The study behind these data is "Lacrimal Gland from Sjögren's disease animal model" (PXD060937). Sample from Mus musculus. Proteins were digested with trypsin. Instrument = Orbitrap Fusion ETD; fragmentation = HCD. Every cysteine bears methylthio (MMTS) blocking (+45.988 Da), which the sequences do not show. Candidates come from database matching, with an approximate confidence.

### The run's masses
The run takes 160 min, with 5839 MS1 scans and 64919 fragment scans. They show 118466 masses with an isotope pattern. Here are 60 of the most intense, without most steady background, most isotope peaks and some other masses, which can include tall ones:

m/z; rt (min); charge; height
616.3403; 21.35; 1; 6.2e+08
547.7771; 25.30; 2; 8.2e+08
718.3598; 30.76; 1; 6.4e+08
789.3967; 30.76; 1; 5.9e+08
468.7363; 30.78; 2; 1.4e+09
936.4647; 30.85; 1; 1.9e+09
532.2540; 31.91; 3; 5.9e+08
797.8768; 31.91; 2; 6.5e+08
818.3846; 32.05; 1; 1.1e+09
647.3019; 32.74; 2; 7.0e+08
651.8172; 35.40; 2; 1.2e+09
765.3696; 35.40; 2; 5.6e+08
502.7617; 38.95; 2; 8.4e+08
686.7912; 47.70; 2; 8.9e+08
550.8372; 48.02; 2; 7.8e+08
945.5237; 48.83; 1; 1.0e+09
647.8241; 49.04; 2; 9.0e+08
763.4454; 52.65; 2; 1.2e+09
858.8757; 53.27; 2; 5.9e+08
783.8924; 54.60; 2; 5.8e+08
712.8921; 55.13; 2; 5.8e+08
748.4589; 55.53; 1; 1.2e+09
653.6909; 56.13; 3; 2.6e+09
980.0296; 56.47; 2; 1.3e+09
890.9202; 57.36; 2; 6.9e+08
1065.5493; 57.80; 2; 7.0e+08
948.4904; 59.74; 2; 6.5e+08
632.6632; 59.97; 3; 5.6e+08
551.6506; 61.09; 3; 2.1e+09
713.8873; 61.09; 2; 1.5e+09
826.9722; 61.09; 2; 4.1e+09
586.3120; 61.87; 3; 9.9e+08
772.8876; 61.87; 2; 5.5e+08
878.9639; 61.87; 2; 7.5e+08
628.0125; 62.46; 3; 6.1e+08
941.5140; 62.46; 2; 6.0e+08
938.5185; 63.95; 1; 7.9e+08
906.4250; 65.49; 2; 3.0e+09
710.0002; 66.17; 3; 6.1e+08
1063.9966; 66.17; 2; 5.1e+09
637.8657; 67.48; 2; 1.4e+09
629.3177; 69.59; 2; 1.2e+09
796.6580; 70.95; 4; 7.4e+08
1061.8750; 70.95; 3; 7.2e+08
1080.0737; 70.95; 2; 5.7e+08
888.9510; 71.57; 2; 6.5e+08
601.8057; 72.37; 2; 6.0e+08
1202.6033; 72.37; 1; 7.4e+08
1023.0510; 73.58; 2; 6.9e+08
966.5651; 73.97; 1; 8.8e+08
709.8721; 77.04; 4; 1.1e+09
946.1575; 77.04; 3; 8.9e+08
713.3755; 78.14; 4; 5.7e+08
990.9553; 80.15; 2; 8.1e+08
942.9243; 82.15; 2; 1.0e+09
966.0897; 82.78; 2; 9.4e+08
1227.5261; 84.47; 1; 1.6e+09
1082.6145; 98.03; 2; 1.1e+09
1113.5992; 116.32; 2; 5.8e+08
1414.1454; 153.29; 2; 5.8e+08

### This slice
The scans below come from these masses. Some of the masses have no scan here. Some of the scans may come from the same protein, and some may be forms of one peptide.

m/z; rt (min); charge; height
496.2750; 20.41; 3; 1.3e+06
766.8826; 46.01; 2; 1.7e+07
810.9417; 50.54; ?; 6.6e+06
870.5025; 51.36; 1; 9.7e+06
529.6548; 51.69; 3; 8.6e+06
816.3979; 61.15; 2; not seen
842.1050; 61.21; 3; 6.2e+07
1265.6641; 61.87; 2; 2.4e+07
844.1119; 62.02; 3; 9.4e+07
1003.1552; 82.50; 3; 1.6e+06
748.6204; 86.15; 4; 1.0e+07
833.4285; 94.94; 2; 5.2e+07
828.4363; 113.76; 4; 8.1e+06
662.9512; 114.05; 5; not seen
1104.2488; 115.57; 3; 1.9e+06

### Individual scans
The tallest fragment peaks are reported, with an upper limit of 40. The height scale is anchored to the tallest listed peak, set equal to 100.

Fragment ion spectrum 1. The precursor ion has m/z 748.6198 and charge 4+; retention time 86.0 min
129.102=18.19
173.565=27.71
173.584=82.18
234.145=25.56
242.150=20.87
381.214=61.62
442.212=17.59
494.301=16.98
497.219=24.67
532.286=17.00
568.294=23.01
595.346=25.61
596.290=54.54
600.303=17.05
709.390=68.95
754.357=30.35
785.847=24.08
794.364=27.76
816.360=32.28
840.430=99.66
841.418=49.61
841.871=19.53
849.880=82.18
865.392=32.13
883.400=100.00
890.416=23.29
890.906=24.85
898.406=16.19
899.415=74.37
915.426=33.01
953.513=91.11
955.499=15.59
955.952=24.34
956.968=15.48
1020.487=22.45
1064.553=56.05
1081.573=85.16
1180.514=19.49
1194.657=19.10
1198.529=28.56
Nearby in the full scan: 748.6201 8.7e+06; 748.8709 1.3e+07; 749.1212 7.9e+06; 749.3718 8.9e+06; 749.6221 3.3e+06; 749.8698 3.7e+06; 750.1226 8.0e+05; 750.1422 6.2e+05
Peak annotations: 234.145 [y2]; 381.214 [y3]; 494.301 [y4]; 595.346 [y5]; 709.390 [y6]; 840.430 [y7]; 953.513 [y8]; 1081.573 [y9]; 1194.657 [y10]; 497.219 [b4]; 596.290 [b5]; 754.357 [b7]; 883.400 [b8]; 1198.529 [b11]; 785.847 [b14++]; 849.880 [b15++]; 899.415 [b16++]; 955.952 [b17++]; 129.102 [y1-H2O]; 1064.553 [y9-NH3]; 532.286 [y9-H2O++]; 865.392 [b8-H2O]; 1180.514 [b11-H2O]; 890.416 [b16-H2O++]; 890.906 [b16-NH3++]; 568.294 [a5]; 242.150 [int IQ]
Peptide candidates:
  LMDHVGTEPSMKEDQVIQLMNTIFSK | 0.99

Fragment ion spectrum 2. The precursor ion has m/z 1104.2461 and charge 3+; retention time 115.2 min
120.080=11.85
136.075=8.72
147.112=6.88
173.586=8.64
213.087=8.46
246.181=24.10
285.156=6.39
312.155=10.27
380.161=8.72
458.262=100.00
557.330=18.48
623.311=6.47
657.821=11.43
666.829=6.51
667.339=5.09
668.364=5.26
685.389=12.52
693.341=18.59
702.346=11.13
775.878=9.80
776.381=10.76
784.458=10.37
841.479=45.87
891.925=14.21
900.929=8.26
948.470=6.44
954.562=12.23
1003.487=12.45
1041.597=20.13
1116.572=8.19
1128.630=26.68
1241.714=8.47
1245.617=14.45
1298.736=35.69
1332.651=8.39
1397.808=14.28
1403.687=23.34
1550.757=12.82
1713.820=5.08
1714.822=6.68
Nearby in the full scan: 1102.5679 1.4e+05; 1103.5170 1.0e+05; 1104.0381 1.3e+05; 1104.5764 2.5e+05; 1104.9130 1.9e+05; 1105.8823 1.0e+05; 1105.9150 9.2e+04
Peak annotations: 147.112 [y1]; 246.181 [y2]; 458.262 [y4]; 557.330 [y5]; 685.389 [y6]; 784.458 [y7]; 841.479 [y8]; 954.562 [y9]; 1041.597 [y10]; 1128.630 [y11]; 1241.714 [y12]; 1298.736 [y13]; 1397.808 [y14]; 1003.487 [b9]; 1116.572 [b10]; 1245.617 [b11]; 623.311 [b11++]; 1332.651 [b12]; 666.829 [b12++]; 1403.687 [b13]; 702.346 [b13++]; 1550.757 [b14]; 775.878 [b14++]; 1713.820 [b15]; 900.929 [b16++]; 668.364 [y6-NH3]; 657.821 [b12-H2O++]; 693.341 [b13-H2O++]; 891.925 [b16-H2O++]; 948.470 [b17-H2O++]; 213.087 [int PD]; 285.156 [int GVQ]; 312.155 [int VPD]; 120.080 [imm. F]; 136.075 [imm. Y]; 776.381 [b14++ iso1]; 1714.822 [b15 iso1]
Peptide candidates:
  ASLDRPFTDLESAFYSIVGLSSLGVQVPDVK | 0.99

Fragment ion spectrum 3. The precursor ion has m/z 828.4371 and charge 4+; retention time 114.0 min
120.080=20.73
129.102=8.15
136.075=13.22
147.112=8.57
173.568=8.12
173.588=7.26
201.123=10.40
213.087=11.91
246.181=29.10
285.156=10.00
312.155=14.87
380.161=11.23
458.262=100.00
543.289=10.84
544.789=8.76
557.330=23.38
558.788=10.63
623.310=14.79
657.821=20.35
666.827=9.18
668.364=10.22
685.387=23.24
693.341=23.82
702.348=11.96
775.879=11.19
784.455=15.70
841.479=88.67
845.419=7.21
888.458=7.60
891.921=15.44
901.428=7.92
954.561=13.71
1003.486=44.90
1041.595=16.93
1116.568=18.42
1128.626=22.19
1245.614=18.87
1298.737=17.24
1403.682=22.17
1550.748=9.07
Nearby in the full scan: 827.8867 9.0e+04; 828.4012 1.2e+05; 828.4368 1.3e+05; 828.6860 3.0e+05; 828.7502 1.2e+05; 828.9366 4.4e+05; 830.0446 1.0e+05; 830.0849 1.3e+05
Same neutral mass as scan 2, at another charge. Recurring here: scan 2's y5, y6, y7, y8, y9, y10, y11 and y13.
Peak annotations: 147.112 [y1]; 246.181 [y2]; 458.262 [y4]; 557.330 [y5]; 685.387 [y6]; 784.455 [y7]; 841.479 [y8]; 954.561 [y9]; 1041.595 [y10]; 1128.626 [y11]; 1298.737 [y13]; 543.289 [b5]; 888.458 [b8]; 1003.486 [b9]; 1116.568 [b10]; 558.788 [b10++]; 1245.614 [b11]; 623.310 [b11++]; 666.827 [b12++]; 1403.682 [b13]; 702.348 [b13++]; 1550.748 [b14]; 775.879 [b14++]; 129.102 [y1-H2O]; 668.364 [y6-NH3]; 657.821 [b12-H2O++]; 693.341 [b13-H2O++]; 891.921 [b16-H2O++]; 201.123 [int SL]; 213.087 [int PD]; 285.156 [int GVQ]; 312.155 [int VPD]; 120.080 [imm. F]; 136.075 [imm. Y]
Peptide candidates:
  ASLDRPFTDLESAFYSIVGLSSLGVQVPDVK | 0.99

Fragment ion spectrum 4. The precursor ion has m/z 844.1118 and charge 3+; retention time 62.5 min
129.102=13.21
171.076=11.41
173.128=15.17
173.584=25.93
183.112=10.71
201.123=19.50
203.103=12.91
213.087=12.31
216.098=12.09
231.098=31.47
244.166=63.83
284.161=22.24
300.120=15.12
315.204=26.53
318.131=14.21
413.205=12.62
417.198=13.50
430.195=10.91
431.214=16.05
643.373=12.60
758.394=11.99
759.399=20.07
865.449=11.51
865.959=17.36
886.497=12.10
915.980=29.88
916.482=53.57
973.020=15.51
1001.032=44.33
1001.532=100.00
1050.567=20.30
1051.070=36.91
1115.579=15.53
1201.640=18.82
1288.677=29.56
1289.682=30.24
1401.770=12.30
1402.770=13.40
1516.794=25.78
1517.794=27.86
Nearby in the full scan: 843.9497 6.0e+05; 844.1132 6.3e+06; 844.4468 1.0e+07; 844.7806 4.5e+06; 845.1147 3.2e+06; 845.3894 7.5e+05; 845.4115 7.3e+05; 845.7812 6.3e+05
Peak annotations: 244.166 [y2]; 315.204 [y3]; 643.373 [y6]; 758.394 [y7]; 886.497 [y8]; 1001.532 [y9]; 1201.640 [y11]; 1288.677 [y12]; 1401.770 [y13]; 1516.794 [y14]; 865.449 [y16++]; 915.980 [y17++]; 1001.032 [y19++]; 1050.567 [y20++]; 201.123 [b2]; 431.214 [b4]; 129.102 [y1-H2O]; 183.112 [b2-H2O]; 284.161 [b3-H2O]; 413.205 [b4-H2O]; 173.128 [a2]; 203.103 [int TE-CO]; 213.087 [int TE-H2O]; 216.098 [int TN]; 231.098 [int TE]; 300.120 [int STE-H2O]; 318.131 [int STE]; 417.198 [int STEV]; 430.195 [int TNVD]; 916.482 [y17++ iso1]; 1051.070 [y20++ iso1]; 1289.682 [y12 iso1]; 1402.770 [y13 iso1]; 1517.794 [y14 iso1]
Peptide candidates:
  ISTEVGITNVDLSTVDKDQSIAPK | 0.99

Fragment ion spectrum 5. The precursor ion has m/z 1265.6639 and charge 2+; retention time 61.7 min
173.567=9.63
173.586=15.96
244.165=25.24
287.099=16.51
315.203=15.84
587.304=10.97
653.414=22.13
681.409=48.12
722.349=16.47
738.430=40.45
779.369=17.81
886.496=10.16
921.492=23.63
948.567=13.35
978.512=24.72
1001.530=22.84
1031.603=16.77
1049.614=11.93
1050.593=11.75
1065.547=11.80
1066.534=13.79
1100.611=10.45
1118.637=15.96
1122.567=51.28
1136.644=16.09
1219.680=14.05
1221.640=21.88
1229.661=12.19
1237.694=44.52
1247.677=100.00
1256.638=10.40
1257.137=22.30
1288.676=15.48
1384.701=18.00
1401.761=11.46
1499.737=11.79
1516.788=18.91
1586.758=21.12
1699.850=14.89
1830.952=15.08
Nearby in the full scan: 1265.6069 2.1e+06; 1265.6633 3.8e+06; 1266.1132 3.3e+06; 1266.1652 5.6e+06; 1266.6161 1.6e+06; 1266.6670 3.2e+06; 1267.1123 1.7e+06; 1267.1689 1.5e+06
The same neutral mass as scan 4, at another charge. Shared peaks include that scan's y2, y3, y8, y9, y12, y13 and y14.
Peak annotations: 244.165 [y2]; 315.203 [y3]; 886.496 [y8]; 1001.530 [y9]; 1288.676 [y12]; 1401.761 [y13]; 1516.788 [y14]; 1830.952 [y17]; 587.304 [b6]
Peptide candidates:
  ISTEVGITNVDLSTVDKDQSIAPK | 0.90

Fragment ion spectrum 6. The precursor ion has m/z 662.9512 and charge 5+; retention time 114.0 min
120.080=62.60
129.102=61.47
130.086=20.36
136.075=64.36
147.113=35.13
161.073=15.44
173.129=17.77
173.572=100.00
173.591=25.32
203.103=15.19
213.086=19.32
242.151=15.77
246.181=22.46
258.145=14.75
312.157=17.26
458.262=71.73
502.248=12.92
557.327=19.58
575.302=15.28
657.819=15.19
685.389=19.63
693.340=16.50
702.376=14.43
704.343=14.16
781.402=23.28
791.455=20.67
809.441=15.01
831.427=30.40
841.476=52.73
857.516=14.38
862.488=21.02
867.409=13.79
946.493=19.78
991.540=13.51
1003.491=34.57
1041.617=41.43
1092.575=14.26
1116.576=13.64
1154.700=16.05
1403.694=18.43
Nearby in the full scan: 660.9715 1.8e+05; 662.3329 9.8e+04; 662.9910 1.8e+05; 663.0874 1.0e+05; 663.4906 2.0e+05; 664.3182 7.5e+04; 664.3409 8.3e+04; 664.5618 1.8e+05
Same neutral mass as scan 3, at another charge and at about the same time. Recurring here: scan 3's b10, b13, y1, y2, y4, y5, y6 and y8.
Peak annotations: 147.113 [y1]; 246.181 [y2]; 458.262 [y4]; 557.327 [y5]; 685.389 [y6]; 841.476 [y8]; 1003.491 [b9]; 502.248 [b9++]; 1116.576 [b10]; 1403.694 [b13]; 129.102 [y1-H2O]; 130.086 [y1-NH3]; 312.157 [b6-NH3++]; 657.819 [b12-H2O++]; 693.340 [b13-H2O++]; 213.086 [int PD]; 258.145 [int GLS]; 120.080 [imm. F]; 136.075 [imm. Y]
Peptide candidates:
  ASLDRPFTDLESAFYSIVGLSSLGVQVPDVK | 0.90

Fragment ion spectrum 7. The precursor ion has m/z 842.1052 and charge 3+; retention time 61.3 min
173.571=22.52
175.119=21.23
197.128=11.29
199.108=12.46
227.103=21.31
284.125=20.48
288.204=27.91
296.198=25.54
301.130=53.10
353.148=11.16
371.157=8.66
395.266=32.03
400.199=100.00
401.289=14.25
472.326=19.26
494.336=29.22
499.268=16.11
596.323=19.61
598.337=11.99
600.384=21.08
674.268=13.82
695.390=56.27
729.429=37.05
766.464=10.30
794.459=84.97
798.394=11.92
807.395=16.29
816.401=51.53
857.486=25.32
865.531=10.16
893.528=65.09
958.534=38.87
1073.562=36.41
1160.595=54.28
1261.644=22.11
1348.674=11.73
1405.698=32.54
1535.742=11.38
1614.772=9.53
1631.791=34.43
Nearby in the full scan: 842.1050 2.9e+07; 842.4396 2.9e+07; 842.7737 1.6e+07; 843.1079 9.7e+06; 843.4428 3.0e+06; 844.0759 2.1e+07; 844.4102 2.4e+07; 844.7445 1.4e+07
Peak annotations: 175.119 [y1]; 288.204 [y2]; 401.289 [y3]; 472.326 [y4]; 600.384 [y5]; 729.429 [y6]; 857.486 [y7]; 958.534 [y8]; 1073.562 [y9]; 1160.595 [y10]; 1261.644 [y11]; 1348.674 [y12]; 1405.698 [y13]; 1631.791 [y15]; 816.401 [y15++]; 301.130 [b2]; 400.199 [b3]; 596.323 [b5]; 695.390 [b6]; 794.459 [b7]; 893.528 [b8]; 1614.772 [y15-NH3]; 807.395 [y15-H2O++]; 766.464 [a7]; 865.531 [a8]; 197.128 [int VP]; 199.108 [int PE-CO]; 227.103 [int PE]; 284.125 [int PEG]; 296.198 [int VPV]; 371.157 [int PEGS]; 395.266 [int VPVV]; 494.336 [int PVVVV]
Peptide candidates:
  YHVPVVVVPEGSTSDTQEQAILR | 0.99

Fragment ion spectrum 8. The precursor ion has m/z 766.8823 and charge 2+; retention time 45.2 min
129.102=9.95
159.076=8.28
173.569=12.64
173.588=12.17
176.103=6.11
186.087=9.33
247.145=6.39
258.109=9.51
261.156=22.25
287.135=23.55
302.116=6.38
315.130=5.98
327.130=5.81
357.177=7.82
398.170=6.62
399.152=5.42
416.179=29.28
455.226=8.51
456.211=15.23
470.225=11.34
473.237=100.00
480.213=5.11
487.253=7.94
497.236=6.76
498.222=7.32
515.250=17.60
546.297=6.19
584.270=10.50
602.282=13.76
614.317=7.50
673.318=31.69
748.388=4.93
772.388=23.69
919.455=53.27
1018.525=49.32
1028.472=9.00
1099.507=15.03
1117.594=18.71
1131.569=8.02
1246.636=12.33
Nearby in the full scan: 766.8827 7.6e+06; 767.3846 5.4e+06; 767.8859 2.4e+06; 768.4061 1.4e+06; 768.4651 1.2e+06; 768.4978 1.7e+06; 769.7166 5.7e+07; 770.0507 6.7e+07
Peak annotations: 261.156 [y2]; 473.237 [y4]; 602.282 [y5]; 673.318 [y6]; 772.388 [y7]; 919.455 [y8]; 1018.525 [y9]; 1117.594 [y10]; 1246.636 [y11]; 159.076 [b2]; 287.135 [b3]; 416.179 [b4]; 515.250 [b5]; 614.317 [b6]; 129.102 [y1-H2O]; 455.226 [y4-H2O]; 456.211 [y4-NH3]; 584.270 [y5-H2O]; 398.170 [b4-H2O]; 399.152 [b4-NH3]; 497.236 [b5-H2O]; 498.222 [b5-NH3]; 487.253 [a5]; 186.087 [int GQ]; 247.145 [int VF]; 258.109 [int QE]; 315.130 [int GQE]; 327.130 [int PDN]; 357.177 [int QEV]
Peptide candidates:
  TGQEVVFVAEPDNK | 0.99

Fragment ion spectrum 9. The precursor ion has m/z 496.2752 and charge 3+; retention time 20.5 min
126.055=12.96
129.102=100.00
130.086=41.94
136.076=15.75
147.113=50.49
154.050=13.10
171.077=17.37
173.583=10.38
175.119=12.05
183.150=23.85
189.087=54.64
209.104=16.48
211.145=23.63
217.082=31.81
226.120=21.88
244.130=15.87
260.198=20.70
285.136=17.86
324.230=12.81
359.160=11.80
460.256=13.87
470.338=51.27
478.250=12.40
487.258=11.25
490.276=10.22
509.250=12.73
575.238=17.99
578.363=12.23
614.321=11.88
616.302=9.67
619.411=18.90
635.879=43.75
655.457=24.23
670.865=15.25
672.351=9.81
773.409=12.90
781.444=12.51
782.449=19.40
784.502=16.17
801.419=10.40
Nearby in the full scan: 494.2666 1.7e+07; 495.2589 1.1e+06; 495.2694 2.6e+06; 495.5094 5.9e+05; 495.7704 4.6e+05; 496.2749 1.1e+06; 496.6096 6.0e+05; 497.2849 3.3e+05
Peak annotations: no ion series assigned
Peptide candidates: no peptide assigned

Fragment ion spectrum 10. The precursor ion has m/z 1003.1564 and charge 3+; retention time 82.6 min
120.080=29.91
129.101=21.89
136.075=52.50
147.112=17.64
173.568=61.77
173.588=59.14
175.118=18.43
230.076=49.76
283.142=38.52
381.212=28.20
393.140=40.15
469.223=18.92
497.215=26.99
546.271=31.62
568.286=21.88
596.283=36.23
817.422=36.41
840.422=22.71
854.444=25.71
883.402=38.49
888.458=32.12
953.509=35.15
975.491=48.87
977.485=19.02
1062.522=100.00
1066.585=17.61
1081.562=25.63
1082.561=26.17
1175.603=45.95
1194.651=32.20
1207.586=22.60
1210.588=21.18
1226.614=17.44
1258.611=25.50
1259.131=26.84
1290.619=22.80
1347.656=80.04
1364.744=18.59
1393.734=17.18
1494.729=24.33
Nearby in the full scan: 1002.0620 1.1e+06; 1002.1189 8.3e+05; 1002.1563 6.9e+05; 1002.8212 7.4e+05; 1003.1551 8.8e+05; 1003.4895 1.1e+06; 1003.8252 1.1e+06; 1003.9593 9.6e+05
Compared with scan 1, this peptide measures about 16.00 Da heavier. Shared peaks include scan 1's b4, b5, y3, y7, y8, y9 and y10.
Peak annotations: 147.112 [y1]; 381.212 [y3]; 840.422 [y7]; 953.509 [y8]; 1081.562 [y9]; 1194.651 [y10]; 497.215 [b4]; 596.283 [b5]; 129.101 [y1-H2O]; 469.223 [a4]; 568.286 [a5]; 120.080 [imm. F]; 1082.561 [y9 iso1]
Peptide candidates:
  LMDHVGTEPSM(ox)KEDQVIQLMNTIFSK | 0.90
Likely also present: YFDSFGDLSSASAIMGNPK (2+), giving 546.271 [y5]; 817.422 [y8]; 888.458 [y9]; 975.491 [y10]; 1062.522 [y11]; 1175.603 [y12]; 1347.656 [y14]

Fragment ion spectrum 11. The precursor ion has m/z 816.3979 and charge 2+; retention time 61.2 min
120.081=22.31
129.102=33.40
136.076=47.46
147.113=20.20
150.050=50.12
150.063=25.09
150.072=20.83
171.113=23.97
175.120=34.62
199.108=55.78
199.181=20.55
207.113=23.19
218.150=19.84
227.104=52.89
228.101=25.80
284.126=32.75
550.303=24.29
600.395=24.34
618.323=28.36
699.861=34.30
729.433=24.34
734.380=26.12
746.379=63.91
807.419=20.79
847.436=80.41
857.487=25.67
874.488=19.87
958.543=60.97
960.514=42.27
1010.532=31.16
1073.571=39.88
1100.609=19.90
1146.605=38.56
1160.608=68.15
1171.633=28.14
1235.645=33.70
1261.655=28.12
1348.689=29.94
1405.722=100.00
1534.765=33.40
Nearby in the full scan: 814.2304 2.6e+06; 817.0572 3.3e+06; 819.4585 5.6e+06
Compared with scan 7, the neutral mass is about 892.51 Da lighter. Recurring here: that scan's y6, y7, y8, y9, y10, y11, y12 and y13.
Peak annotations: 175.120 [y1]; 600.395 [y5]; 729.433 [y6]; 857.487 [y7]; 958.543 [y8]; 1073.571 [y9]; 1160.608 [y10]; 1261.655 [y11]; 1348.689 [y12]; 1405.722 [y13]; 1534.765 [y14]; 227.104 [b2]; 284.126 [b3]; 199.108 [a2]
Peptide candidates:
  PEGSTSDTQEQAILR | 0.99

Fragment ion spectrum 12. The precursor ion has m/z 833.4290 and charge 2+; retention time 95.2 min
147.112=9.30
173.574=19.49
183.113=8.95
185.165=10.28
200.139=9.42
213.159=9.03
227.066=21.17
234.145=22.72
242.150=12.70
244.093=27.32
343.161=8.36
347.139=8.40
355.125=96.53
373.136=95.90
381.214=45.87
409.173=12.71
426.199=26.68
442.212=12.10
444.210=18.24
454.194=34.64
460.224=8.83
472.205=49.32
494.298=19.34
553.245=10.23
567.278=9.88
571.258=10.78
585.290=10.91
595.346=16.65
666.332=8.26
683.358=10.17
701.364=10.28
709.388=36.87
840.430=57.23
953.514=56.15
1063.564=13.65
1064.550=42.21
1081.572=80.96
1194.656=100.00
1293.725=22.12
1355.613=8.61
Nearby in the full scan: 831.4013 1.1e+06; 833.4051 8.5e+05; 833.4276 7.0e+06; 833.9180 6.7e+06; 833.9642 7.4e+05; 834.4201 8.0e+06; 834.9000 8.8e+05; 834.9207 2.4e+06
Compared with scan 1, this peptide measures about 1325.61 Da lighter. Shared peaks include scan 1's y3, y4, y5, y6, y7, y8, y9 and y10.
Peak annotations: 147.112 [y1]; 234.145 [y2]; 381.214 [y3]; 494.298 [y4]; 595.346 [y5]; 709.388 [y6]; 840.430 [y7]; 953.514 [y8]; 1081.572 [y9]; 1194.656 [y10]; 1293.725 [y11]; 373.136 [b3]; 472.205 [b4]; 585.290 [b5]; 1063.564 [y9-H2O]; 1064.550 [y9-NH3]; 227.066 [b2-H2O]; 355.125 [b3-H2O]; 454.194 [b4-H2O]; 567.278 [b5-H2O]; 444.210 [a4]; 185.165 [int VI-CO]; 213.159 [int VI]; 242.150 [int IQ]; 244.093 [int DQ]; 343.161 [int DQV]; 347.139 [int MNT]; 460.224 [int LMNT]
Peptide candidates:
  EDQVIQLMNTIFSK | 0.99

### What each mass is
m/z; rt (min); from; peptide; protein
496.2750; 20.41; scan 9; unlabelled; -
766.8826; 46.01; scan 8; TGQEVVFVAEPDNK; Rpn2
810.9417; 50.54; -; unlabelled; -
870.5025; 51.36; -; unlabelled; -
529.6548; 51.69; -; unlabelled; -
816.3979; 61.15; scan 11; PEGSTSDTQEQAILR; Rpn2
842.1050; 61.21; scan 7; YHVPVVVVPEGSTSDTQEQAILR; Rpn2
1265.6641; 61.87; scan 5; ISTEVGITNVDLSTVDKDQSIAPK; Rpn2
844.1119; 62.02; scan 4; ISTEVGITNVDLSTVDKDQSIAPK; Rpn2
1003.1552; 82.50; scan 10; LMDHVGTEPSM(ox)KEDQVIQLMNTIFSK; Rpn2
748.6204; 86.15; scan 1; LMDHVGTEPSMKEDQVIQLMNTIFSK; Rpn2
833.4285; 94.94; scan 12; EDQVIQLMNTIFSK; Rpn2
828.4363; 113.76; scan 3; ASLDRPFTDLESAFYSIVGLSSLGVQVPDVK; Rpn2
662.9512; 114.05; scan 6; ASLDRPFTDLESAFYSIVGLSSLGVQVPDVK; Rpn2
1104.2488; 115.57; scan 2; ASLDRPFTDLESAFYSIVGLSSLGVQVPDVK; Rpn2

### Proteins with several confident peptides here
- Scans 1, 2, 3, 4, 5, 6, 7, 8, 10, 11 and 12: 7 peptides of Dolichyl-diphosphooligosaccharide--protein glycosyltransferase subunit 2 (Rpn2, Q9DBG6). These scans cover residues 39-69, 218-243, 267-289, 369-392 and 443-456 of its 631 residues.